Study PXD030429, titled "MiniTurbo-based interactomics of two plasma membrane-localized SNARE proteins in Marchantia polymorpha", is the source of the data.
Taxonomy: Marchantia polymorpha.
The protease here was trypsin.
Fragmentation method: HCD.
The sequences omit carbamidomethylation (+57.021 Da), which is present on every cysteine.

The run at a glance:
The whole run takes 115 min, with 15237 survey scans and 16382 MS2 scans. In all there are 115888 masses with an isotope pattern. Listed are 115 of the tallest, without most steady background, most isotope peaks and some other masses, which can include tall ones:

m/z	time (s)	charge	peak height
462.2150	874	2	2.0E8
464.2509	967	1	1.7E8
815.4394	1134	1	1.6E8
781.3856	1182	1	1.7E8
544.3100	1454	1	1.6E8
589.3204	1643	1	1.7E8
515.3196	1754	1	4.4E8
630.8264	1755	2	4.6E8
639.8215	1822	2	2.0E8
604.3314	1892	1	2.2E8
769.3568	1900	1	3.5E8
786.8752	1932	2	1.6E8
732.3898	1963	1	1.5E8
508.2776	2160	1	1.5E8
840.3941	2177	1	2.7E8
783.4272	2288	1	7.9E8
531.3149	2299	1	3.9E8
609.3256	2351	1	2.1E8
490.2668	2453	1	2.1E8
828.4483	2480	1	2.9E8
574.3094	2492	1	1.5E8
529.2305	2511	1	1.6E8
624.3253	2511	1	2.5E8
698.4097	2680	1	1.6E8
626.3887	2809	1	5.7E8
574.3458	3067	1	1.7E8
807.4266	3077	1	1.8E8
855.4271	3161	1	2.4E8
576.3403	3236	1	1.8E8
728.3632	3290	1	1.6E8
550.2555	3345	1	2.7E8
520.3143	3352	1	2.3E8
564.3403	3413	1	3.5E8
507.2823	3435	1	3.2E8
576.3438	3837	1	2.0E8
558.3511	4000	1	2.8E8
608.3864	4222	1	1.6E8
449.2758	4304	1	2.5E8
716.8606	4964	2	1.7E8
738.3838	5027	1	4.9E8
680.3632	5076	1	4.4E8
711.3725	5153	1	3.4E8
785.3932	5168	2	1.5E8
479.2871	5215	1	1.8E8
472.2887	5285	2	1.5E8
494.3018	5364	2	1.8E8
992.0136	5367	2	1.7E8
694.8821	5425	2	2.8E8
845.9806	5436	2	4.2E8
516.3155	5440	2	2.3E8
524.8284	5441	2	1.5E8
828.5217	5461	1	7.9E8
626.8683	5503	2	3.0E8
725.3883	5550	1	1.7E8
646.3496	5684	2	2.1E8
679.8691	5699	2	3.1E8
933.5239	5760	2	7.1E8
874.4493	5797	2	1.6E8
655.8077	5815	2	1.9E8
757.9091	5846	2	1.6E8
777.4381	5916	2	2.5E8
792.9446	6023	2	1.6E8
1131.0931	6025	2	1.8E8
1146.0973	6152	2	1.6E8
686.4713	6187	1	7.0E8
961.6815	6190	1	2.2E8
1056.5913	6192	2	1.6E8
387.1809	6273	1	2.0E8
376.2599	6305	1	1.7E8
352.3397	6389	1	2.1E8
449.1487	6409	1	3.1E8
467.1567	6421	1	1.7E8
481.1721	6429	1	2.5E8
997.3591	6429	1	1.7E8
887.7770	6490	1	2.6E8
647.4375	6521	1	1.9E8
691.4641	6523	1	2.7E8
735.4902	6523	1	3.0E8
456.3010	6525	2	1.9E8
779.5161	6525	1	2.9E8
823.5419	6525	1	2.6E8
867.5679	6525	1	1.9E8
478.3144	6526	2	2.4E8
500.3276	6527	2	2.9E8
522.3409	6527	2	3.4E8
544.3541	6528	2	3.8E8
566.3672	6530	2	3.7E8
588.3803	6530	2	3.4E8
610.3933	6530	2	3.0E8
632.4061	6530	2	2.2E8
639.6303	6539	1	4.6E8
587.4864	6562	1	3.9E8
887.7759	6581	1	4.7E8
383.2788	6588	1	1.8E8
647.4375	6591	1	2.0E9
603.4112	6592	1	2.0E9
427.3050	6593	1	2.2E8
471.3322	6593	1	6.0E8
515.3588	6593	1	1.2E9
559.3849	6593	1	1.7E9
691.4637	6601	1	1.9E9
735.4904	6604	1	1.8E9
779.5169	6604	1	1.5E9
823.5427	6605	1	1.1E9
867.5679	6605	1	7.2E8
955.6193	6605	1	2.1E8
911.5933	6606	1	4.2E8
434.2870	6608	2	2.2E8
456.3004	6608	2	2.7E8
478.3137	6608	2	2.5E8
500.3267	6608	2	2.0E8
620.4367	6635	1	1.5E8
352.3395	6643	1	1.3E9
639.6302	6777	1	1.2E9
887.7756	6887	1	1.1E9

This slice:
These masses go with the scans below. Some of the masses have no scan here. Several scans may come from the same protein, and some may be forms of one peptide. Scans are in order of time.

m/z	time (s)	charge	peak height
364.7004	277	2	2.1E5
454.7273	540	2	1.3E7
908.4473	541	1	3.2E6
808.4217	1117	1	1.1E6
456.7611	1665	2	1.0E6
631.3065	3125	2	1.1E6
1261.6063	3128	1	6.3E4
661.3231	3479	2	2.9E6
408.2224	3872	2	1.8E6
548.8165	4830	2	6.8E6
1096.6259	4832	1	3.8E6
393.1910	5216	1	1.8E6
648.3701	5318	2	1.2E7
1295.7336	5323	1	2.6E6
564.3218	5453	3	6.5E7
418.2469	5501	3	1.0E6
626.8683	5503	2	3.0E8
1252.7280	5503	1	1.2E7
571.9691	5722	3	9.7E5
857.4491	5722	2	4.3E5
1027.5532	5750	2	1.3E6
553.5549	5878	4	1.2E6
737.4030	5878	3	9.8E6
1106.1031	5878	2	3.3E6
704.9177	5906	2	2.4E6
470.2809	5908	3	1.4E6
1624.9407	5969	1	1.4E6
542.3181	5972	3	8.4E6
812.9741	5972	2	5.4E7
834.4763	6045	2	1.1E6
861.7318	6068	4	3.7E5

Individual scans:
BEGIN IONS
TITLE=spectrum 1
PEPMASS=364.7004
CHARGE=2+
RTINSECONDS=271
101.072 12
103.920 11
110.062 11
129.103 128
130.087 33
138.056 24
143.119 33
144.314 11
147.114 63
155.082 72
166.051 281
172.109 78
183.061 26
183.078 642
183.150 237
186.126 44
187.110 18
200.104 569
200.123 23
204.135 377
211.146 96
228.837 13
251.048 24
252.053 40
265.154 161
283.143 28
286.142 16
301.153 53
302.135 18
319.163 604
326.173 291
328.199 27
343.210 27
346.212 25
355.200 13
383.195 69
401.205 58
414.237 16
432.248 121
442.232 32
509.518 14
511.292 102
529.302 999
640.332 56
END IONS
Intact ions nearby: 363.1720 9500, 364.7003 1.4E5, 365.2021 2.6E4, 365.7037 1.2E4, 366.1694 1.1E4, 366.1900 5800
Candidate sequences:
- AQPIDGK (confidence 0.99)
Source protein: ATP synthase subunit alpha, chloroplastic (atpA, P06283)
Fragment matches:
- imm. Q, 101.072
- y1-H2O, 129.103
- y1-NH3, 130.087
- y1, 147.114
- a2, 172.109
- b2-NH3, 183.078
- PI-CO internal, 183.150
- y2-H2O, 186.126
- y2-NH3, 187.110
- b2, 200.104
- y2, 204.135
- PI internal, 211.146
- y5^2+, 265.154
- IDG internal, 286.142
- y3-H2O, 301.153
- y3-NH3, 302.135
- y3, 319.163
- PID internal, 326.173
- PIDG internal, 383.195
- y4-H2O, 414.237
- y4, 432.248
- y5-H2O, 511.292
- y5, 529.302
- y6-NH3, 640.332

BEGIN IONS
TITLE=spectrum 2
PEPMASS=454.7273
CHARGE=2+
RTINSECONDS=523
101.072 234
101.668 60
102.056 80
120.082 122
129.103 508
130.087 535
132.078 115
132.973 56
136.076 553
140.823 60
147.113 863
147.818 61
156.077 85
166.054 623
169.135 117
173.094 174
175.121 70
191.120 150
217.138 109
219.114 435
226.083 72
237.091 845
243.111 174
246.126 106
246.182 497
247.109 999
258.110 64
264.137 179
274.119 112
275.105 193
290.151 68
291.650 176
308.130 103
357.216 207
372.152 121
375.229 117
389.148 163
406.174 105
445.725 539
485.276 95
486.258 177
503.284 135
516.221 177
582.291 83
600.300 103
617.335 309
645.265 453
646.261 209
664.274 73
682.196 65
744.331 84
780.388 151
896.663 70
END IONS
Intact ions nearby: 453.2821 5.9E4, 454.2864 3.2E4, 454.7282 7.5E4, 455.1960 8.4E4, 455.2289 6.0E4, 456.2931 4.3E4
Candidate sequences:
- QYNQEVK (confidence 0.99)
Source protein: ATP synthase subunit alpha, chloroplastic (atpA, P06283)
Fragment matches:
- a1, 101.072
- imm. E, 102.056
- y1-H2O, 129.103
- y1-NH3, 130.087
- imm. Y, 136.076
- y1, 147.113
- NQ internal, 243.111
- y2, 246.182
- QE internal, 258.110
- a2, 264.137
- b2-H2O, 274.119
- b2-NH3, 275.105
- y3-H2O, 357.216
- NQE internal, 372.152
- y3, 375.229
- b3-NH3, 389.148
- b3, 406.174
- precursor-H2O^2+, 445.725
- y4-H2O, 485.276
- y4-NH3, 486.258
- y4, 503.284
- b4-H2O, 516.221
- y5-NH3, 600.300
- b5-H2O, 645.265
- b6-H2O, 744.331
- y6, 780.388

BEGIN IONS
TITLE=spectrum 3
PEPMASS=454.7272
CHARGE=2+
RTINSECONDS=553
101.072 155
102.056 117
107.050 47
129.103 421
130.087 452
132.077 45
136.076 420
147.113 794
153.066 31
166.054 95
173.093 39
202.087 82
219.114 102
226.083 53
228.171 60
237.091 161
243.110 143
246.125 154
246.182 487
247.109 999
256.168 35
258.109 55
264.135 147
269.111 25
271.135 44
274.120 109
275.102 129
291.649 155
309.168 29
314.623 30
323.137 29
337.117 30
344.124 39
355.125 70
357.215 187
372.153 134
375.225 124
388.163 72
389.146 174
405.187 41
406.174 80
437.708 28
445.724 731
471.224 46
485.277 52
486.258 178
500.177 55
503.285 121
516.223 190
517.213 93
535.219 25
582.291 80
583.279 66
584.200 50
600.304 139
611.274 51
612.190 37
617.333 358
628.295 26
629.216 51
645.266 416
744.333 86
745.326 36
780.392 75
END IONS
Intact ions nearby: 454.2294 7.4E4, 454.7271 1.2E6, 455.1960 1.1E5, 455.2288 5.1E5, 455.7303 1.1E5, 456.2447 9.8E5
The same precursor as scan 2. The peaks in common include scan 2's b3, y1, y2, y3, y4 and y6.
Candidate sequences:
- QYNQEVK (confidence 0.99)
Source protein: ATP synthase subunit alpha, chloroplastic (atpA, P06283)
Fragment matches:
- a1, 101.072
- imm. E, 102.056
- y1-H2O, 129.103
- y1-NH3, 130.087
- imm. Y, 136.076
- y1, 147.113
- y2-H2O, 228.171
- NQ internal, 243.110
- y2, 246.182
- QE internal, 258.109
- a2, 264.135
- b2-H2O, 274.120
- b2-NH3, 275.102
- y5^2+, 309.168
- y3-H2O, 357.215
- NQE internal, 372.153
- y3, 375.225
- b3-H2O, 388.163
- b3-NH3, 389.146
- b3, 406.174
- precursor-H2O^2+, 445.724
- NQEV internal, 471.224
- y4-H2O, 485.277
- y4-NH3, 486.258
- y4, 503.285
- b4-H2O, 516.223
- YNQE internal, 535.219
- y5-NH3, 600.304
- y5, 617.333
- b5-H2O, 645.266
- b6-H2O, 744.333
- y6, 780.392

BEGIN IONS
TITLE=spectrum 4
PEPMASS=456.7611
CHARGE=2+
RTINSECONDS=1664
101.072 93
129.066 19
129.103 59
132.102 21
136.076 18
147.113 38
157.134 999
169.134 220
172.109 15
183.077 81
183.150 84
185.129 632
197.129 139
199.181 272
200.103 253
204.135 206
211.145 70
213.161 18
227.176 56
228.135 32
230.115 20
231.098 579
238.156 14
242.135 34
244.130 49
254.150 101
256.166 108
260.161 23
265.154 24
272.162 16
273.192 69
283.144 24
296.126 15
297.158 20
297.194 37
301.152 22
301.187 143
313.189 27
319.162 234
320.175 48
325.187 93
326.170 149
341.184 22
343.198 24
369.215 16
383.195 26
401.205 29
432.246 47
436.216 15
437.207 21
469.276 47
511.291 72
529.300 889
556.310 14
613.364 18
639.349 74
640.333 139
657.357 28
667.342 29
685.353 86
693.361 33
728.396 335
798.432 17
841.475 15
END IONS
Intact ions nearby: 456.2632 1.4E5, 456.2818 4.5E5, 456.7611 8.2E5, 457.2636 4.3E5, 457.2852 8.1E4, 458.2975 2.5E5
Compared with scan 1, the neutral mass is about 184.12 Da heavier. The peaks in common include that scan's y1, y2, y3, y4, y5 and y5^2+.
Candidate sequences:
- ALAQPIDGK (confidence 0.99)
Source protein: ATP synthase subunit alpha, chloroplastic (atpA, P06283)
Fragment matches:
- imm. Q, 101.072
- y1-H2O, 129.103
- y1, 147.113
- a2, 157.134
- AQ-CO internal, 172.109
- PI-CO internal, 183.150
- b2, 185.129
- AQ internal, 200.103
- y2, 204.135
- PI internal, 211.145
- b3-H2O, 238.156
- b3, 256.166
- y5^2+, 265.154
- AQP internal, 297.158
- y3-H2O, 301.152
- LAQ internal, 313.189
- y3, 319.162
- y6-H2O^2+, 320.175
- PID internal, 326.170
- PIDG internal, 383.195
- y4, 432.246
- y5-H2O, 511.291
- y5, 529.300
- y6-H2O, 639.349
- y6-NH3, 640.333
- y6, 657.357
- y7, 728.396
- y8, 841.475

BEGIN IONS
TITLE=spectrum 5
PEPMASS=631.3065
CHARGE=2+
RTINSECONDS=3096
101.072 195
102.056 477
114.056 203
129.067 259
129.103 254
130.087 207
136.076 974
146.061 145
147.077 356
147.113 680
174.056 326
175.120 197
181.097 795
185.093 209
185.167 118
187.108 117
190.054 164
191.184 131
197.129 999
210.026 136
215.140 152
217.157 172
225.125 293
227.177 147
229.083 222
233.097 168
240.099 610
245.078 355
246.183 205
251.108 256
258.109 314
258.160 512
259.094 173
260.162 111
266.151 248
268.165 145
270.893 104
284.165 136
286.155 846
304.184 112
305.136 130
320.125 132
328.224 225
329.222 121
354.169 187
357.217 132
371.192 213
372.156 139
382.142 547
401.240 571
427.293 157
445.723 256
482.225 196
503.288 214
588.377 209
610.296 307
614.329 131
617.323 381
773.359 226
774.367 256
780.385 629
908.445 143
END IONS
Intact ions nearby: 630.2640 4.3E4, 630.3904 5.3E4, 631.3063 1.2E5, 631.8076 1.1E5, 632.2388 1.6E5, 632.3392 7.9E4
Relative to scan 2, the neutral mass is about 353.16 Da heavier. The peaks in common include that scan's y1, y2, y4 and y6.
Candidate sequences:
- (-17.03)-QIEQYNQEVK (confidence 0.99)
Source protein: ATP synthase subunit alpha, chloroplastic (atpA, P06283)
Fragment matches:
- imm. Q, 101.072
- imm. E, 102.056
- y1-H2O, 129.103
- y1-NH3, 130.087
- imm. Y, 136.076
- y1, 147.113
- a2, 197.129
- b2, 225.125
- y2, 246.183
- b3, 354.169
- y3-H2O, 357.217
- IEQ internal, 371.192
- y7-H2O^2+, 445.723
- b4, 482.225
- y4, 503.288
- y5, 617.323
- y6, 780.385
- y7, 908.445

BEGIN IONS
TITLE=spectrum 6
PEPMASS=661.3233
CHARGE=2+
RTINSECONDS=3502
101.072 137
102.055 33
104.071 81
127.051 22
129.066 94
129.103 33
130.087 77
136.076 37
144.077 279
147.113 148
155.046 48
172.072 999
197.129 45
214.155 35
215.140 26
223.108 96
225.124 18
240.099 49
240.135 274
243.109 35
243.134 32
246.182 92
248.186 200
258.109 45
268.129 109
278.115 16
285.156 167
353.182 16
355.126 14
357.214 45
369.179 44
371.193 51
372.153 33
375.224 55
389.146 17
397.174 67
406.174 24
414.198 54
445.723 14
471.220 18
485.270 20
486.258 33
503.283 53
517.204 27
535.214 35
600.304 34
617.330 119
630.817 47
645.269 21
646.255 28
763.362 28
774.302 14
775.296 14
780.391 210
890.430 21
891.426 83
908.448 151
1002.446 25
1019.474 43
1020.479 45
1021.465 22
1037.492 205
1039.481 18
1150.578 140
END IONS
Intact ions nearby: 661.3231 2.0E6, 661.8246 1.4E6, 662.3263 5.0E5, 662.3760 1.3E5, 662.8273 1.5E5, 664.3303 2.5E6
Compared with scan 5, this peptide measures about 60.03 Da heavier. Shared peaks include that scan's y1, y2, y4, y5, y6 and y7. Shifted by that mass: scan 5's b2 to 285.156, b3 to 414.198.
Candidate sequences:
- (+43.01)-QIEQYNQEVK (confidence 0.85)
Source protein: ATP synthase subunit alpha, chloroplastic (atpA, P06283)
Fragment matches:
- imm. Q, 101.072
- imm. E, 102.055
- y1-H2O, 129.103
- y1-NH3, 130.087
- imm. Y, 136.076
- a1, 144.077
- y1, 147.113
- b1, 172.072
- IE-CO internal, 215.140
- IE-H2O internal, 225.124
- EQ-H2O internal, 240.099
- NQ internal, 243.109
- IE internal, 243.134
- y2, 246.182
- EQ internal, 258.109
- b2-NH3, 268.129
- YN internal, 278.115
- b2, 285.156
- IEQ-H2O internal, 353.182
- y3-H2O, 357.214
- IEQ internal, 371.193
- NQE internal, 372.153
- y3, 375.224
- b3-NH3, 397.174
- QYN internal, 406.174
- b3, 414.198
- y7-H2O^2+, 445.723
- NQEV internal, 471.220
- y4-H2O, 485.270
- y4-NH3, 486.258
- y4, 503.283
- EQYN internal, 535.214
- y5-NH3, 600.304
- y5, 617.330
- y6-NH3, 763.362
- y6, 780.391
- y7-NH3, 891.426
- y7, 908.448
- y8-H2O, 1019.474
- y8-H2O isotope, 1020.479
- y8, 1037.492
- y9, 1150.578

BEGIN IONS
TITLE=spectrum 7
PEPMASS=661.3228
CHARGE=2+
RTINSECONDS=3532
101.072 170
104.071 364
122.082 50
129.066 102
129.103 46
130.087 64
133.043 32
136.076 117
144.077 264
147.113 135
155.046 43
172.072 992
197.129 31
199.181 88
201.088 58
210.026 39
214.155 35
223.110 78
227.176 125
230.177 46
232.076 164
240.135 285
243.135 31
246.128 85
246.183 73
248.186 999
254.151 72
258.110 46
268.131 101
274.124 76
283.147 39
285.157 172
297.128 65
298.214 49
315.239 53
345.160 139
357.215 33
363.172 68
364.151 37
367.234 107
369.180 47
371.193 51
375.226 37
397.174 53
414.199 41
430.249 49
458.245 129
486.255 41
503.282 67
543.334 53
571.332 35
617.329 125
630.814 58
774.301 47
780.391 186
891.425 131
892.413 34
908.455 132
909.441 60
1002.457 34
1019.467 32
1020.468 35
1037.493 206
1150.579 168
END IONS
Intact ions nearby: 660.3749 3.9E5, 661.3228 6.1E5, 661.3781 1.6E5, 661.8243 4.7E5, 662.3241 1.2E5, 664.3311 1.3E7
The same precursor as scan 6. The peaks in common include scan 6's y2, y3, y4, y5, y6, y7, y8 and y9.
Candidate sequences:
- (+43.01)-QIEQYNQEVK (confidence 0.85)
Source protein: ATP synthase subunit alpha, chloroplastic (atpA, P06283)
Fragment matches:
- imm. Q, 101.072
- y1-H2O, 129.103
- y1-NH3, 130.087
- imm. Y, 136.076
- a1, 144.077
- y1, 147.113
- b1, 172.072
- IE internal, 243.135
- y2, 246.183
- EQ internal, 258.110
- b2-NH3, 268.131
- b2, 285.157
- y3-H2O, 357.215
- IEQ internal, 371.193
- y3, 375.226
- b3-NH3, 397.174
- b3, 414.199
- y4-NH3, 486.255
- y4, 503.282
- y5, 617.329
- y6, 780.391
- y7-NH3, 891.425
- y7, 908.455
- y8-NH3, 1020.468
- y8, 1037.493
- y9, 1150.579

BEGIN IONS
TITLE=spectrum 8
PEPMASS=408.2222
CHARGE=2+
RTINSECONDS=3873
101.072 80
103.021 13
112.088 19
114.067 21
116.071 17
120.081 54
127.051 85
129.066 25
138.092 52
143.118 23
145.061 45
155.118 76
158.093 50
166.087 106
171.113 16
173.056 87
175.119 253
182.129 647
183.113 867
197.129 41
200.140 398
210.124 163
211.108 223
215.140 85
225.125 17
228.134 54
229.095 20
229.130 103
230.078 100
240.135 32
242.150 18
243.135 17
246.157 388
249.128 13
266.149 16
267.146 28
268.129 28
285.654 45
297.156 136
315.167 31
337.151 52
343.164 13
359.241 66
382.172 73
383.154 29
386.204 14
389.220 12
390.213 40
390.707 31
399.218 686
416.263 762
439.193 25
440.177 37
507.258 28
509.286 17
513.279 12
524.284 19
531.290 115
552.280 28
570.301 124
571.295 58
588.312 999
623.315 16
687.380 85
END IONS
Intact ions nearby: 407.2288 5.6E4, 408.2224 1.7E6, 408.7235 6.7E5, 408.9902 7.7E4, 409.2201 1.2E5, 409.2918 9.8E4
Candidate sequences:
- QVGDGIAR (confidence 0.99)
Source protein: ATP synthase subunit alpha, chloroplastic (atpA, P06283)
Fragment matches:
- a1, 101.072
- imm. R-NH3, 112.088
- GI-CO internal, 143.118
- GD-CO internal, 145.061
- y1-NH3, 158.093
- GI internal, 171.113
- GD internal, 173.056
- y1, 175.119
- a2, 200.140
- b2-H2O, 210.124
- b2-NH3, 211.108
- b2, 228.134
- y2-NH3, 229.130
- GDG internal, 230.078
- GIA internal, 242.150
- y2, 246.157
- y5^2+, 266.149
- b3-H2O, 267.146
- b3-NH3, 268.129
- y6-H2O^2+, 285.654
- GDGI internal, 343.164
- y3, 359.241
- b4-H2O, 382.172
- b4-NH3, 383.154
- precursor-H2O^2+, 399.218
- y4, 416.263
- b5-H2O, 439.193
- b5-NH3, 440.177
- y5-H2O, 513.279
- y5, 531.290
- b6-H2O, 552.280
- y6-H2O, 570.301
- y6, 588.312
- b7-H2O, 623.315
- y7, 687.380

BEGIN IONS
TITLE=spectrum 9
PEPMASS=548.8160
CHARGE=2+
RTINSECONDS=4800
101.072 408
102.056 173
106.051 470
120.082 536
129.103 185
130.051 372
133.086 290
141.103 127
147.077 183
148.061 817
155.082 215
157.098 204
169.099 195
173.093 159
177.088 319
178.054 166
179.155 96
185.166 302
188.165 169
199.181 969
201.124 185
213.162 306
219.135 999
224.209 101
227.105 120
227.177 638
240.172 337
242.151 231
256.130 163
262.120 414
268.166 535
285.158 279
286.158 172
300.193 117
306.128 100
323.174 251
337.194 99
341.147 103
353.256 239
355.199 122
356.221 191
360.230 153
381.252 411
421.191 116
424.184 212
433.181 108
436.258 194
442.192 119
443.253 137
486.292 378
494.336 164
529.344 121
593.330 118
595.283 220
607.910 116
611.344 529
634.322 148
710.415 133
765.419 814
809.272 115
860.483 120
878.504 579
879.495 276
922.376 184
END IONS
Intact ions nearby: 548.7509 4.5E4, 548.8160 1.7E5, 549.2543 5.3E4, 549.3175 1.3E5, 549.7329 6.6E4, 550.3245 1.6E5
Candidate sequences:
- LIESPAPGIIS (confidence 0.99)
Source protein: ATP synthase subunit alpha, chloroplastic (atpA, P06283)
Fragment matches:
- imm. E, 102.056
- y1, 106.051
- a2, 199.181
- y2-H2O, 201.124
- y2, 219.135
- b2, 227.177
- SPA internal, 256.130
- PGI internal, 268.166
- PAPG internal, 323.174
- b3, 356.221
- PGII internal, 381.252
- PAPGI internal, 436.258
- b4, 443.253
- y5, 486.292
- b6-H2O, 593.330
- b6, 611.344
- b8, 765.419
- b9, 878.504

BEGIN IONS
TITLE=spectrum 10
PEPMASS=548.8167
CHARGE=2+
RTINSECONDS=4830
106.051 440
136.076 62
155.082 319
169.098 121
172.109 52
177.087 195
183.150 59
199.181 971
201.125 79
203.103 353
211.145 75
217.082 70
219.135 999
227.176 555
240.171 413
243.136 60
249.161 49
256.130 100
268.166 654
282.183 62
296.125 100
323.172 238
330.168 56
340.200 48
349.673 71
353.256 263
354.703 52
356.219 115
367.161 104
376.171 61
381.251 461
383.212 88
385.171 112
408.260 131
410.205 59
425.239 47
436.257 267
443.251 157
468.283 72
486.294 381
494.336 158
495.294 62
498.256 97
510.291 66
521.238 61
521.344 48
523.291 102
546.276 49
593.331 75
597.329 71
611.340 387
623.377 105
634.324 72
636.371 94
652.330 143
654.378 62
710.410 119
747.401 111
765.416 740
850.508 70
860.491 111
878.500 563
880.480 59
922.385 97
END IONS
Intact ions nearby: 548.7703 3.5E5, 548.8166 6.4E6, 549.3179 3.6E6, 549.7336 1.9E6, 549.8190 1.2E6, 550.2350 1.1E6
The same precursor as scan 9. The peaks in common include that scan's b3, b4, b6, b8, b9, y1, y2 and y5.
Candidate sequences:
- LIESPAPGIIS (confidence 0.99)
Source protein: ATP synthase subunit alpha, chloroplastic (atpA, P06283)
Fragment matches:
- y1, 106.051
- PG internal, 155.082
- PA internal, 169.098
- a2, 199.181
- y2-H2O, 201.125
- ES internal, 217.082
- y2, 219.135
- b2, 227.176
- IE internal, 243.136
- SPA internal, 256.130
- PGI internal, 268.166
- PAPG internal, 323.172
- IES internal, 330.168
- b3, 356.219
- PGII internal, 381.251
- ESPA internal, 385.171
- b4-H2O, 425.239
- PAPGI internal, 436.257
- b4, 443.251
- y5-H2O, 468.283
- y5, 486.294
- b6-H2O, 593.331
- b6, 611.340
- y7-H2O, 636.371
- y7, 654.378
- b8-H2O, 747.401
- b8, 765.416
- a9, 850.508
- b9-H2O, 860.491
- b9, 878.500

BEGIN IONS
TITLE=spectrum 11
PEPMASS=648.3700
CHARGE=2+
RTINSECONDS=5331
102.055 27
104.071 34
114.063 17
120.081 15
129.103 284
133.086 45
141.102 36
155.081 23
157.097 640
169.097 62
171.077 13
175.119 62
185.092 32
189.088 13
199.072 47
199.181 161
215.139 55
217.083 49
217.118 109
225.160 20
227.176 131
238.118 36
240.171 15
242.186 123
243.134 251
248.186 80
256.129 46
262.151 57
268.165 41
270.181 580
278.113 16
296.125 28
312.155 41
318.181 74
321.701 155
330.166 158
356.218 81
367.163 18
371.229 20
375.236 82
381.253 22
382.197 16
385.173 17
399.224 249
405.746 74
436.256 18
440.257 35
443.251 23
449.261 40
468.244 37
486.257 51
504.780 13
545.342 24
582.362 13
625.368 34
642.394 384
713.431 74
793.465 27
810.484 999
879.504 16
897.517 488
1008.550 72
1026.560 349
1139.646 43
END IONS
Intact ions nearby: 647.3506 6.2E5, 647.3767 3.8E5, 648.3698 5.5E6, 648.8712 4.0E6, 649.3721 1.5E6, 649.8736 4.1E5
Candidate sequences:
- (+43.01)-LIESPAPGIISR (confidence 0.90)
Source protein: ATP synthase subunit alpha, chloroplastic (atpA, P06283)
Fragment matches:
- imm. E, 102.055
- a1, 129.103
- PA-CO internal, 141.102
- PG internal, 155.081
- b1, 157.097
- PA internal, 169.097
- y1, 175.119
- SP internal, 185.092
- ES-CO internal, 189.088
- ES-H2O internal, 199.072
- II-CO internal, 199.181
- IE-CO internal, 215.139
- ES internal, 217.083
- II internal, 227.176
- SPA-H2O internal, 238.118
- a2, 242.186
- IE internal, 243.134
- SPA internal, 256.129
- y2, 262.151
- PGI internal, 268.165
- b2, 270.181
- IES-H2O internal, 312.155
- y6^2+, 321.701
- IES internal, 330.166
- a3, 371.229
- y3, 375.236
- PGII internal, 381.253
- ESPA internal, 385.173
- b3, 399.224
- y8^2+, 405.746
- PAPGI internal, 436.256
- y9-H2O^2+, 440.257
- y9^2+, 449.261
- b4-H2O, 468.244
- b4, 486.257
- y10-H2O^2+, 504.780
- y5, 545.342
- y6-NH3, 625.368
- y6, 642.394
- y7, 713.431
- y8-NH3, 793.465
- y8, 810.484
- y9-H2O, 879.504
- y9, 897.517
- y10-H2O, 1008.550
- y10, 1026.560
- y11, 1139.646

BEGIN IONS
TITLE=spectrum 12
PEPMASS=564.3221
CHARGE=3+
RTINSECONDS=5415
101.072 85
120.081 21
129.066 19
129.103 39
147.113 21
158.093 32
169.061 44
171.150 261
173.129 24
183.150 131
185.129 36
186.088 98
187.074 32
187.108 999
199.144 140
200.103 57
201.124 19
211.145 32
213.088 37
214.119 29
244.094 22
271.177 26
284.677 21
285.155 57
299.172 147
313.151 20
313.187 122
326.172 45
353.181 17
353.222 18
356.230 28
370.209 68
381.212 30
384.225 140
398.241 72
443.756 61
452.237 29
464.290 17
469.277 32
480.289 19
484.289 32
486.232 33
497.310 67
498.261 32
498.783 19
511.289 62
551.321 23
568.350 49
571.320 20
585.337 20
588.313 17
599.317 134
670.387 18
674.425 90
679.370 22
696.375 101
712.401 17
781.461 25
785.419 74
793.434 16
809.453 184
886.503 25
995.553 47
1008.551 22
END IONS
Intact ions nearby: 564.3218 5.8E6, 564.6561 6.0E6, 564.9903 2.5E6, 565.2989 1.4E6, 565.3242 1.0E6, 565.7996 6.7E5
Candidate sequences:
- VVNALAQPIDGKGQIPA (confidence 0.99)
Source protein: ATP synthase subunit alpha, chloroplastic (atpA, P06283)
Fragment matches:
- imm. Q, 101.072
- NA-CO internal, 158.093
- a2, 171.150
- PI-CO internal, 183.150
- AL internal, 185.129
- NA internal, 186.088
- y2, 187.108
- b2, 199.144
- AQ internal, 200.103
- PI internal, 211.145
- VN internal, 214.119
- VNA internal, 285.155
- NAL internal, 299.172
- b3, 313.187
- PID internal, 326.172
- a4, 356.230
- NALA internal, 370.209
- b4, 384.225
- VNAL internal, 398.241
- b5-NH3, 480.289
- b5, 497.310
- PIDGK internal, 511.289
- b6-NH3, 551.321
- b6, 568.350
- y7, 670.387
- b7-NH3, 679.370
- y8, 785.419
- y10, 995.553

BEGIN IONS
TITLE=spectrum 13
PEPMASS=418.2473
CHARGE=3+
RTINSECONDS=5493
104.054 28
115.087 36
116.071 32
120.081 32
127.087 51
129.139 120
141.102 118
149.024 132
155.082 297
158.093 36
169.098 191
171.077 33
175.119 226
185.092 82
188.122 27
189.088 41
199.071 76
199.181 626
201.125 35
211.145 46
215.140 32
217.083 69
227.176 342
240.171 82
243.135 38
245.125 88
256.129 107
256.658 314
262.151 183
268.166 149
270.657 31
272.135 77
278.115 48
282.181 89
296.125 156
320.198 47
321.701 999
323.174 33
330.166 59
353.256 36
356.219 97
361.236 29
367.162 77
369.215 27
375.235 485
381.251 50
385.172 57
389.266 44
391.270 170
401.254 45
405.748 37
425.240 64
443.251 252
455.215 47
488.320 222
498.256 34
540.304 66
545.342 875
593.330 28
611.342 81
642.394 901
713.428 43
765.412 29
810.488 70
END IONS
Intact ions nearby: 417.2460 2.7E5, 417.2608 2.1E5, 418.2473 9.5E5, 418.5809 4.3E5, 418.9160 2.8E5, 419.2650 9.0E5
Relative to scan 11, this peptide measures about 43.01 Da lighter. The peaks in common include that scan's y2, y3, y5, y6, y6^2+, y7, y8 and y8^2+. Shifted by that mass: scan 11's b2 to 227.176, b3 to 356.219, b4 to 443.251.
Candidate sequences:
- LIESPAPGIISR (confidence 0.99)
Source protein: ATP synthase subunit alpha, chloroplastic (atpA, P06283)
Fragment matches:
- PG-CO internal, 127.087
- PA-CO internal, 141.102
- PG internal, 155.082
- y1-NH3, 158.093
- PA internal, 169.098
- y1, 175.119
- SP internal, 185.092
- y3^2+, 188.122
- ES-CO internal, 189.088
- ES-H2O internal, 199.071
- a2, 199.181
- IS internal, 201.125
- IE-CO internal, 215.140
- ES internal, 217.083
- b2, 227.176
- IE internal, 243.135
- y2-NH3, 245.125
- SPA internal, 256.129
- y2, 262.151
- PGI internal, 268.166
- y6^2+, 321.701
- PAPG internal, 323.174
- IES internal, 330.166
- b3, 356.219
- y3, 375.235
- PGII internal, 381.251
- ESPA internal, 385.172
- y8^2+, 405.748
- b4-H2O, 425.240
- b4, 443.251
- y4, 488.320
- b5, 540.304
- y5, 545.342
- b6-H2O, 593.330
- b6, 611.342
- y6, 642.394
- y7, 713.428
- b8, 765.412
- y8, 810.488

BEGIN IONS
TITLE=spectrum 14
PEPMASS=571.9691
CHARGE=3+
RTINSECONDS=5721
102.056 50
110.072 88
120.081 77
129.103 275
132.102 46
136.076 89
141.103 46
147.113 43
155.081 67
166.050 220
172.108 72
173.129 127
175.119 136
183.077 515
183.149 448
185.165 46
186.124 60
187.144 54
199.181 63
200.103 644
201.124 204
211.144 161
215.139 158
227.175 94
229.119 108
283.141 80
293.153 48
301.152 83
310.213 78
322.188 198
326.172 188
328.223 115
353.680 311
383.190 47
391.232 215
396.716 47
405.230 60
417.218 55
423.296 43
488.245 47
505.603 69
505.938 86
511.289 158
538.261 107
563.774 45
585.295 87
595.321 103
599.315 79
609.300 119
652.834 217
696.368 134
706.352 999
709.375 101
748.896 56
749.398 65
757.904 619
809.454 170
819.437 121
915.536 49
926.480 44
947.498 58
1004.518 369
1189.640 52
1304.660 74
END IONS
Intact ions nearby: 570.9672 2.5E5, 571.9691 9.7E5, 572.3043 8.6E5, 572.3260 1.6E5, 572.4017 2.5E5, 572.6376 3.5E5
Compared with scan 1, this peptide measures about 985.50 Da heavier. The peaks in common include that scan's b2. Moved by the same mass, divided by the ion's charge: that scan's y2 to 1189.640 (y11 here), y3 to 1304.660 (y12 here), y5^2+ to 757.904 (y14^2+ here).
Candidate sequences:
- AQPIDGKGQIPASEFR (confidence 0.99)
Source protein: ATP synthase subunit alpha, chloroplastic (atpA, P06283)
Fragment matches:
- imm. E, 102.056
- imm. F, 120.081
- a2, 172.108
- y1, 175.119
- b2-NH3, 183.077
- PI-CO internal, 183.149
- GK internal, 186.124
- b2, 200.103
- ID-CO internal, 201.124
- PI internal, 211.144
- ID internal, 229.119
- DGK internal, 301.152
- y2, 322.188
- PID internal, 326.172
- y6^2+, 353.680
- PIDG internal, 383.190
- y14^3+, 505.603
- y14^3+ isotope, 505.938
- PIDGK internal, 511.289
- y4, 538.261
- y11^2+, 595.321
- y5, 609.300
- y12^2+, 652.834
- y6, 706.352
- y13^2+, 709.375
- y14-H2O^2+, 748.896
- b8-H2O, 749.398
- y14^2+, 757.904
- y7, 819.437
- y8, 947.498
- y9, 1004.518
- y11, 1189.640
- y12, 1304.660

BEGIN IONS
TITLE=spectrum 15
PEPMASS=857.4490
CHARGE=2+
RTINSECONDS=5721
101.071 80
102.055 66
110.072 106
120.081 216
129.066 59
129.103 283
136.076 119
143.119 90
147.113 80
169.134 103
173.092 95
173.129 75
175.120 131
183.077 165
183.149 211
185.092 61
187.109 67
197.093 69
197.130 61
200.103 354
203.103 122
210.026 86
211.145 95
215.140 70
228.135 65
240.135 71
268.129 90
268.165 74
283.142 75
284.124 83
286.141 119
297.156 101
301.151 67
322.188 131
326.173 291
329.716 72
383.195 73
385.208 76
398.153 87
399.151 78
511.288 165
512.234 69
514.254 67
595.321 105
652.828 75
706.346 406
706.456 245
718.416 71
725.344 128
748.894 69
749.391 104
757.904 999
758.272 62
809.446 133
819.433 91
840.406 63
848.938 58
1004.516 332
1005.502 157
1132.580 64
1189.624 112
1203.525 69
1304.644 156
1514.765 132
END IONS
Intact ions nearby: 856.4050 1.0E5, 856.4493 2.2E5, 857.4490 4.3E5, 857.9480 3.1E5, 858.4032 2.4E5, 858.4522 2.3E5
The same neutral mass as scan 14, in a different charge state and at about the same time. Recurring here: that scan's y6, y7, y9, y11, y11^2+, y12, y12^2+ and y14^2+.
Candidate sequences:
- AQPIDGKGQIPASEFR (confidence 0.99)
Source protein: ATP synthase subunit alpha, chloroplastic (atpA, P06283)
Fragment matches:
- imm. Q, 101.071
- imm. E, 102.055
- imm. F, 120.081
- y1, 175.120
- b2-NH3, 183.077
- PI-CO internal, 183.149
- b2, 200.103
- PI internal, 211.145
- IDG internal, 286.141
- b3, 297.156
- DGK internal, 301.151
- y2, 322.188
- PID internal, 326.173
- PIDG internal, 383.195
- PIDGK internal, 511.288
- y11^2+, 595.321
- y12^2+, 652.828
- y6, 706.346
- y14-H2O^2+, 748.894
- b8-H2O, 749.391
- y14^2+, 757.904
- y7, 819.433
- precursor-NH3^2+, 848.938
- y9, 1004.516
- y11, 1189.624
- y12, 1304.644

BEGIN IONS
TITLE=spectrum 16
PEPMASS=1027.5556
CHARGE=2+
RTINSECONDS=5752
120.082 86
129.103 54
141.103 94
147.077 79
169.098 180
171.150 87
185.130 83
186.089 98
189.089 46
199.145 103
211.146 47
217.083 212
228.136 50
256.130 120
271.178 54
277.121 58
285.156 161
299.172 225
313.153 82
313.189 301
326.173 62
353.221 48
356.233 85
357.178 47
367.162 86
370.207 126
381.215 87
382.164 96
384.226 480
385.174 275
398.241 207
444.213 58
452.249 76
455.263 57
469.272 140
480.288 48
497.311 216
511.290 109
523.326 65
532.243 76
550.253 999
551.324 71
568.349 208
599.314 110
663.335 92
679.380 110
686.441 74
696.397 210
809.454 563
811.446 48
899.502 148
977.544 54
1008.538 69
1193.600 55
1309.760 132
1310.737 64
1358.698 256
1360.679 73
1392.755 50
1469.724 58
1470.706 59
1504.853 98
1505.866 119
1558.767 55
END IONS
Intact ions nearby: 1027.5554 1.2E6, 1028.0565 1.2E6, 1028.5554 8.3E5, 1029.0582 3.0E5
Against scan 12, the neutral mass is about 363.15 Da heavier. Shared peaks include scan 12's b2, b3, b4, b5 and b6. Moved by the same mass: that scan's y2 to 550.253 (y5 here), y10 to 1358.698 (y13 here).
Candidate sequences:
- VVNALAQPIDGKGQIPASEF (confidence 0.90)
Source protein: ATP synthase subunit alpha, chloroplastic (atpA, P06283)
Fragment matches:
- imm. F, 120.082
- PA-CO internal, 141.103
- PA internal, 169.098
- a2, 171.150
- AL internal, 185.130
- NA internal, 186.089
- SE-CO internal, 189.089
- b2, 199.145
- PI internal, 211.146
- SE internal, 217.083
- PAS internal, 256.130
- y2-H2O, 277.121
- VNA internal, 285.156
- NAL internal, 299.172
- b3, 313.189
- PID internal, 326.173
- a4, 356.233
- NALA internal, 370.207
- y3, 382.164
- b4, 384.226
- PASE internal, 385.174
- VNAL internal, 398.241
- b5-NH3, 480.288
- b5, 497.311
- PIDGK internal, 511.290
- y5-H2O, 532.243
- y5, 550.253
- b6-NH3, 551.324
- b6, 568.349
- y6, 663.335
- b7-NH3, 679.380
- y13, 1358.698
- y14-NH3, 1469.724
- b15, 1504.853
- b15 isotope, 1505.866

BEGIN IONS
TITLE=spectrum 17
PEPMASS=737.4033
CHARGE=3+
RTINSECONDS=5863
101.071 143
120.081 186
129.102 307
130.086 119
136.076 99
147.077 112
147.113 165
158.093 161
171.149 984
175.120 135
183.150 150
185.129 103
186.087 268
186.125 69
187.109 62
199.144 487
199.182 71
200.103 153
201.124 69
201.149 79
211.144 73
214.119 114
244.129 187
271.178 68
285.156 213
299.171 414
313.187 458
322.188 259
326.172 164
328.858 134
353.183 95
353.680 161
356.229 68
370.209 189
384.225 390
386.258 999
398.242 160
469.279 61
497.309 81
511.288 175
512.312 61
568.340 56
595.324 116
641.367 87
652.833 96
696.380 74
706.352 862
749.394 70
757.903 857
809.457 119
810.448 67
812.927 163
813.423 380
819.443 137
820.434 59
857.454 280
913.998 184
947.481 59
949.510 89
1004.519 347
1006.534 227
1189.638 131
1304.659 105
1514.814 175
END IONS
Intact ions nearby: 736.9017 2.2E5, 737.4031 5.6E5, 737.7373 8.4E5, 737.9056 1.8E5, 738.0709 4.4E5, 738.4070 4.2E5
Compared with scan 16, this peptide measures about 156.09 Da heavier. The peaks in common include that scan's b2, b3, b4, b5 and b6. Shifted by that mass: that scan's y5 to 706.352 (y6 here), y6 to 819.443 (y7 here), y13 to 1514.814 (y14 here).
Candidate sequences:
- VVNALAQPIDGKGQIPASEFR (confidence 0.99)
Source protein: ATP synthase subunit alpha, chloroplastic (atpA, P06283)
Fragment matches:
- imm. Q, 101.071
- imm. F, 120.081
- y1-NH3, 158.093
- a2, 171.149
- y1, 175.120
- PI-CO internal, 183.150
- AL internal, 185.129
- NA internal, 186.087
- GK internal, 186.125
- b2, 199.144
- AQ internal, 200.103
- PI internal, 211.144
- VN internal, 214.119
- VNA internal, 285.156
- NAL internal, 299.171
- b3, 313.187
- y2, 322.188
- PID internal, 326.172
- y6^2+, 353.680
- a4, 356.229
- NALA internal, 370.209
- b4, 384.225
- VNAL internal, 398.242
- b5, 497.309
- PIDGK internal, 511.288
- b6, 568.340
- y11^2+, 595.324
- y12^2+, 652.833
- b14^2+, 696.380
- y6, 706.352
- y14-NH3^2+, 749.394
- y14^2+, 757.903
- y15-H2O^2+, 812.927
- y15-NH3^2+, 813.423
- y7, 819.443
- y16^2+, 857.454
- y17^2+, 913.998
- y18^2+, 949.510
- y9, 1004.519
- y19^2+, 1006.534
- y11, 1189.638
- y12, 1304.659
- y14, 1514.814

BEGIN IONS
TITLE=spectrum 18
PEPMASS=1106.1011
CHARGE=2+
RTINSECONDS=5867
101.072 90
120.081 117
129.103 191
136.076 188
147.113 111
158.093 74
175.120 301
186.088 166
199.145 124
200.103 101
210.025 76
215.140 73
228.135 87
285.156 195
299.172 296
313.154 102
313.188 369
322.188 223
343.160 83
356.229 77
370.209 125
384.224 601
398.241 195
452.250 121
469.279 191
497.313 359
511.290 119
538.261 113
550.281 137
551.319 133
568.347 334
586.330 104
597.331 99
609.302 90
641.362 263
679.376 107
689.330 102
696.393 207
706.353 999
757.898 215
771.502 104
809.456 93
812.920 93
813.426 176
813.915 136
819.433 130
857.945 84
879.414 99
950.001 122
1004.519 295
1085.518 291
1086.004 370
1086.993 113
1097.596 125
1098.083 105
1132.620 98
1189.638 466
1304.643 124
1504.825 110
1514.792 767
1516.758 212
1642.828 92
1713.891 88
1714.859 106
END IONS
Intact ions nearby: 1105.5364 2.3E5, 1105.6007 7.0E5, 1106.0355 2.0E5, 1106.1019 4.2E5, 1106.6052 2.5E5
Candidate sequences:
- VVNALAQPIDGKGQIPASEFR picked at isotope +1 (confidence 0.99)
Source protein: ATP synthase subunit alpha, chloroplastic (atpA, P06283)
Fragment matches:
- imm. Q, 101.072
- imm. F, 120.081
- y1-NH3, 158.093
- y1, 175.120
- NA internal, 186.088
- b2, 199.145
- AQ internal, 200.103
- VNA internal, 285.156
- NAL internal, 299.172
- b3, 313.188
- y2, 322.188
- a4, 356.229
- NALA internal, 370.209
- b4, 384.224
- VNAL internal, 398.241
- b5, 497.313
- PIDGK internal, 511.290
- y4, 538.261
- b6-NH3, 551.319
- b6, 568.347
- y5, 609.302
- b7-NH3, 679.376
- y6-NH3, 689.330
- b7, 696.393
- y6, 706.353
- y14^2+, 757.898
- y15-H2O^2+, 812.920
- y15-NH3^2+, 813.426
- y7, 819.433
- y9, 1004.519
- y10, 1132.620
- y11, 1189.638
- y12, 1304.643
- b15, 1504.825
- y14, 1514.792
- y15, 1642.828
- y16, 1713.891

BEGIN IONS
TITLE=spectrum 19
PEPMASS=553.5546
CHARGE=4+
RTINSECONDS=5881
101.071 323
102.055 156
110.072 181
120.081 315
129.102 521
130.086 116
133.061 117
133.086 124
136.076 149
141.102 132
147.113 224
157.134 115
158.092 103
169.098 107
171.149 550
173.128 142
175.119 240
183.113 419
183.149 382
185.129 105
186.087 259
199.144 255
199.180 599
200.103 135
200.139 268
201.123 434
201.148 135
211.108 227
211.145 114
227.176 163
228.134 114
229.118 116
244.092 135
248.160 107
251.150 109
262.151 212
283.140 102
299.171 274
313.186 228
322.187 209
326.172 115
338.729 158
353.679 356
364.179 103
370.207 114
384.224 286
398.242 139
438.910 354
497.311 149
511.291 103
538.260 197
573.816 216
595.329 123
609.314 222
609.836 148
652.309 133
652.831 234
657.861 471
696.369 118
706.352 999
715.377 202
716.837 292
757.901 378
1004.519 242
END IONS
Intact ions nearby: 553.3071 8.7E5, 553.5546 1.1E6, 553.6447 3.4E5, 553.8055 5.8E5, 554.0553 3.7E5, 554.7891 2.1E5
Candidate sequences:
- VVNALAQPIDGKGQIPASEFR picked at isotope +1 (confidence 0.99)
Source protein: ATP synthase subunit alpha, chloroplastic (atpA, P06283)
Fragment matches:
- imm. Q, 101.071
- imm. E, 102.055
- imm. F, 120.081
- y1-NH3, 158.092
- a2, 171.149
- y1, 175.119
- b2, 199.144
- NAL internal, 299.171
- b3, 313.186
- y2, 322.187
- PID internal, 326.172
- y6^2+, 353.679
- NALA internal, 370.207
- b4, 384.224
- VNAL internal, 398.242
- b5, 497.311
- y4, 538.260
- y12^2+, 652.831
- y6, 706.352
- y14^2+, 757.901
- y9, 1004.519

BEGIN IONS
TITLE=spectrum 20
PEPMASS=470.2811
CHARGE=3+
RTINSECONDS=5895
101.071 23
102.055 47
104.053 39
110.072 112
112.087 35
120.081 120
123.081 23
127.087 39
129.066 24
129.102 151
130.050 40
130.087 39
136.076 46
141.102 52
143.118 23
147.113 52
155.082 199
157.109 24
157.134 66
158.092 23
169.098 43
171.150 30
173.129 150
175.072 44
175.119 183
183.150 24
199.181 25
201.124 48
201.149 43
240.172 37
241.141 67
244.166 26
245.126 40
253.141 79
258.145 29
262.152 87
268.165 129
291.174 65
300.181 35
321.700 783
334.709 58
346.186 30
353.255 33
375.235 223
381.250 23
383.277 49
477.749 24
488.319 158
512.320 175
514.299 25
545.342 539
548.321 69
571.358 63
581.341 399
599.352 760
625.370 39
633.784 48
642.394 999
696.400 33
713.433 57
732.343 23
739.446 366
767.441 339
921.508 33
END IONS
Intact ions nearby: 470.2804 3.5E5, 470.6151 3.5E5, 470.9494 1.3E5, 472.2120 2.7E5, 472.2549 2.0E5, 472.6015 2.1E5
Compared with scan 13, this peptide measures about 156.10 Da heavier. The peaks in common include scan 13's y1, y2, y3, y4, y5, y6, y6^2+ and y7. Moved by the same mass: that scan's b2 to 383.277 (b3 here), b3 to 512.320 (b4 here), b4 to 599.352 (b5 here), b5 to 696.400 (b6 here), b6 to 767.441 (b7 here).
Candidate sequences:
- RLIESPAPGIISR (confidence 0.99)
Source protein: ATP synthase subunit alpha, chloroplastic (atpA, P06283)
Fragment matches:
- imm. E, 102.055
- imm. R-NH3, 112.087
- b2-NH3^2+, 127.087
- PA-CO internal, 141.102
- PG internal, 155.082
- y1-H2O, 157.109
- y1-NH3, 158.092
- PA internal, 169.098
- IS-CO internal, 173.129
- y1, 175.119
- IS internal, 201.124
- y2-NH3, 245.126
- y2, 262.152
- PGI internal, 268.165
- b5-H2O^2+, 291.174
- b5^2+, 300.181
- y6^2+, 321.700
- y3, 375.235
- PGII internal, 381.250
- b3, 383.277
- y4, 488.319
- b4, 512.320
- y5, 545.342
- a5, 571.358
- b5-H2O, 581.341
- b5, 599.352
- y6-NH3, 625.370
- y6, 642.394
- b6, 696.400
- y7, 713.433
- a7, 739.446
- b7, 767.441
- b9, 921.508

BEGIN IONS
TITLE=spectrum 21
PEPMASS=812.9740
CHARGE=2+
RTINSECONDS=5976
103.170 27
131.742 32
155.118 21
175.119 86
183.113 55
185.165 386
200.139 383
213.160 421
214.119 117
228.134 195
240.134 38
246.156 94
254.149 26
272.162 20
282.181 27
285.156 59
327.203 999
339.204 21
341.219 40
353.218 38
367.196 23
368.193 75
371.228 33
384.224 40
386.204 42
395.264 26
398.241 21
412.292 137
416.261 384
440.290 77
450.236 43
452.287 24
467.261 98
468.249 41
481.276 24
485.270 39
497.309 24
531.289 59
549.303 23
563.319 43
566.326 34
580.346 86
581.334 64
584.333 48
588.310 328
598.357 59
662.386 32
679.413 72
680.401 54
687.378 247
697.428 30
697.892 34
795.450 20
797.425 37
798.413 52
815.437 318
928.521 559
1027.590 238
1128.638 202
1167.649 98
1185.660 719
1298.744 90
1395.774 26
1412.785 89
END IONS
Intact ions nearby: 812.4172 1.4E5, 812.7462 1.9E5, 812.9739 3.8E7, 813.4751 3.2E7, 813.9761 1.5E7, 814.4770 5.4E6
Compared with scan 8, the neutral mass is about 809.50 Da heavier. Shared peaks include scan 8's y1, y2, y4, y5, y6 and y7.
Candidate sequences:
- IVNIGTVLQVGDGIAR (confidence 0.99)
Source protein: ATP synthase subunit alpha, chloroplastic (atpA, P06283)
Fragment matches:
- y1, 175.119
- a2, 185.165
- NI-CO internal, 200.139
- b2, 213.160
- VN internal, 214.119
- NI internal, 228.134
- y2, 246.156
- IGT-H2O internal, 254.149
- IGT internal, 272.162
- NIG internal, 285.156
- b3, 327.203
- VLQ internal, 341.219
- IGTV internal, 371.228
- VNIG internal, 384.224
- NIGT internal, 386.204
- LQVG internal, 398.241
- a4, 412.292
- y4, 416.261
- b4, 440.290
- b5, 497.309
- y5, 531.289
- b6-H2O, 580.346
- b6-NH3, 581.334
- y12-H2O^2+, 584.333
- y6, 588.310
- b6, 598.357
- b7-H2O, 679.413
- b7-NH3, 680.401
- y7, 687.378
- b7, 697.428
- y14-H2O^2+, 697.892
- y8-H2O, 797.425
- y8-NH3, 798.413
- y8, 815.437
- y9, 928.521
- y10, 1027.590
- y11, 1128.638
- y12-H2O, 1167.649
- y12, 1185.660
- y13, 1298.744
- y14, 1412.785

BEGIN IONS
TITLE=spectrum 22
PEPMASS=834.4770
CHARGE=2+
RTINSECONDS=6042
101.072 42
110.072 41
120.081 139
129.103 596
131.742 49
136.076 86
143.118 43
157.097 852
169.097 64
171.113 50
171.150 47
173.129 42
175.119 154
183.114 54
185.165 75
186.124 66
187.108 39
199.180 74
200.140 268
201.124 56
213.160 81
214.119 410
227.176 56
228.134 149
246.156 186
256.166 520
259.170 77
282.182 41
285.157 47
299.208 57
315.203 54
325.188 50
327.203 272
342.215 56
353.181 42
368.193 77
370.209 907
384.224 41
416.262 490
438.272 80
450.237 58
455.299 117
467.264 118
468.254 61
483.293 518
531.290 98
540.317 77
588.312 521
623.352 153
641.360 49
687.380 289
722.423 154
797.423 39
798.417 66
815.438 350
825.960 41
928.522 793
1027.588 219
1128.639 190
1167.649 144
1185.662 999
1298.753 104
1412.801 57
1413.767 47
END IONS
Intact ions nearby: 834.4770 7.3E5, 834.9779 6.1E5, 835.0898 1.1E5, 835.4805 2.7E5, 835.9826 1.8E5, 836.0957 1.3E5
Compared with scan 21, this peptide measures about 43.01 Da heavier. Recurring here: scan 21's y7, y8, y9, y10, y11, y12, y13 and y14. Shifted by that mass: scan 21's b2 to 256.166, b3 to 370.209, b4 to 483.293, b5 to 540.317, b6 to 641.360.
Candidate sequences:
- (+43.01)-IVNIGTVLQVGDGIAR (confidence 0.90)
Source protein: ATP synthase subunit alpha, chloroplastic (atpA, P06283)
Fragment matches:
- imm. Q, 101.072
- a1, 129.103
- IG-CO internal, 143.118
- b1, 157.097
- IG internal, 171.113
- TV-CO internal, 173.129
- y1, 175.119
- TV-H2O internal, 183.114
- VL-CO internal, 185.165
- VN-CO internal, 186.124
- NI-CO internal, 200.140
- TV internal, 201.124
- VL internal, 213.160
- VN internal, 214.119
- NI internal, 228.134
- y2, 246.156
- b2, 256.166
- NIG internal, 285.157
- VNI internal, 327.203
- a3, 342.215
- b3-NH3, 353.181
- b3, 370.209
- VNIG internal, 384.224
- y4, 416.262
- a4, 455.299
- b4, 483.293
- y5, 531.290
- b5, 540.317
- y6, 588.312
- b6-H2O, 623.352
- b6, 641.360
- y7, 687.380
- b7-H2O, 722.423
- y8-H2O, 797.423
- y8-NH3, 798.417
- y8, 815.438
- precursor-NH3^2+, 825.960
- y9, 928.522
- y10, 1027.588
- y11, 1128.639
- y12-H2O, 1167.649
- y12, 1185.662
- y13, 1298.753
- y14, 1412.801

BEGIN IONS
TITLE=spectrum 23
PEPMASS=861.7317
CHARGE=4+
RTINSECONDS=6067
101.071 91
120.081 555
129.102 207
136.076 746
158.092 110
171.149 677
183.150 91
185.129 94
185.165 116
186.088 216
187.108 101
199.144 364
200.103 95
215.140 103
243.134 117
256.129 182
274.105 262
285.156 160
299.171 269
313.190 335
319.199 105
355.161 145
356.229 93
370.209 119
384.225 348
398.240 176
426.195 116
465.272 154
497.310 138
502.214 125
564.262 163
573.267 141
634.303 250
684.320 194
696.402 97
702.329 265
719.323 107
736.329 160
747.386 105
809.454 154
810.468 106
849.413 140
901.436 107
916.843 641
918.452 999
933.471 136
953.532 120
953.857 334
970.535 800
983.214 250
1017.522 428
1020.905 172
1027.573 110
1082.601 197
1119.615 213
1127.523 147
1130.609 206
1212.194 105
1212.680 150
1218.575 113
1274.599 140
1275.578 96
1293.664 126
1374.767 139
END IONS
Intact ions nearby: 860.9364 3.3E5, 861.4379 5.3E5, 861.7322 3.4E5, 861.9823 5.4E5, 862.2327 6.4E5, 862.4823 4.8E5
Against scan 17, this peptide measures about 1233.71 Da heavier. Shared peaks include scan 17's b2, b3, b4 and b5. Moved by the same mass, divided by the ion's charge: that scan's y6^2+ to 970.535 (y18^2+ here), y11^2+ to 1212.194 (y23^2+ here), y14^2+ to 1374.767 (y26^2+ here).
Candidate sequences:
- VVNALAQPIDGKGQIPASEFRLIESPAPGIISR (confidence 0.90)
Source protein: ATP synthase subunit alpha, chloroplastic (atpA, P06283)
Fragment matches:
- imm. Q, 101.071
- imm. F, 120.081
- y1-NH3, 158.092
- a2, 171.149
- b2, 199.144
- PAS internal, 256.129
- VNA internal, 285.156
- NAL internal, 299.171
- b3, 313.190
- a4, 356.229
- NALA internal, 370.209
- b4, 384.225
- VNAL internal, 398.240
- b5, 497.310
- b7, 696.402
- y8, 810.468
- y26^3+, 916.843
- y18^2+, 970.535
- y28^3+, 983.214
- y29^3+, 1020.905
- y31^3+, 1082.601
- y21^2+, 1119.615
- y23^2+, 1212.194
- y26^2+, 1374.767

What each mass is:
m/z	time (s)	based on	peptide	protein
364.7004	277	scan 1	AQPIDGK	atpA
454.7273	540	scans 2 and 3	QYNQEVK	atpA
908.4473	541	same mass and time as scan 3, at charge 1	QYNQEVK	atpA
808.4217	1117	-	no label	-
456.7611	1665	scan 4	ALAQPIDGK	atpA
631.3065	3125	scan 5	(-17.03)-QIEQYNQEVK	atpA
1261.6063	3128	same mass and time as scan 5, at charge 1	(-17.03)-QIEQYNQEVK	atpA
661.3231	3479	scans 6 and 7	(+43.01)-QIEQYNQEVK	atpA
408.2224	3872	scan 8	QVGDGIAR	atpA
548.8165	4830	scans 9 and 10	LIESPAPGIIS	atpA
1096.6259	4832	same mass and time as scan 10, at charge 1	LIESPAPGIIS	atpA
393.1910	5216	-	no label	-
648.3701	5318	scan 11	(+43.01)-LIESPAPGIISR	atpA
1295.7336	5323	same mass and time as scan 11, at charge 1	(+43.01)-LIESPAPGIISR	atpA
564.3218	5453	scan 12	VVNALAQPIDGKGQIPA	atpA
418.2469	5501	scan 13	LIESPAPGIISR	atpA
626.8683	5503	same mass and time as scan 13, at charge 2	LIESPAPGIISR	atpA
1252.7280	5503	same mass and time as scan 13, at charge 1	LIESPAPGIISR	atpA
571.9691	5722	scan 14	AQPIDGKGQIPASEFR	atpA
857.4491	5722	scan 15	AQPIDGKGQIPASEFR	atpA
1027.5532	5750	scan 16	VVNALAQPIDGKGQIPASEF	atpA
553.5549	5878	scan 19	VVNALAQPIDGKGQIPASEFR picked at isotope +1	atpA
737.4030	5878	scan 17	VVNALAQPIDGKGQIPASEFR	atpA
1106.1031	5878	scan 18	VVNALAQPIDGKGQIPASEFR picked at isotope +1	atpA
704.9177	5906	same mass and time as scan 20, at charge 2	RLIESPAPGIISR	atpA
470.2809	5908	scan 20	RLIESPAPGIISR	atpA
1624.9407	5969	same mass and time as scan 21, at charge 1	IVNIGTVLQVGDGIAR	atpA
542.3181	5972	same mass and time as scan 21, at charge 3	IVNIGTVLQVGDGIAR	atpA
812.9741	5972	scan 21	IVNIGTVLQVGDGIAR	atpA
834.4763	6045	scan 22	(+43.01)-IVNIGTVLQVGDGIAR	atpA
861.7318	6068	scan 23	VVNALAQPIDGKGQIPASEFRLIESPAPGIISR	atpA

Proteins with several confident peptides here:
- Scans 1, 2, 3, 4, 5, 6, 7, 8, 9, 10, 11, 12, 13, 14, 15, 16, 17, 18, 19, 20, 21, 22 and 23: 14 peptides of ATP synthase subunit alpha, chloroplastic (atpA, P06283). These scans cover residues 16-41 and 108-140 of its 507 residues.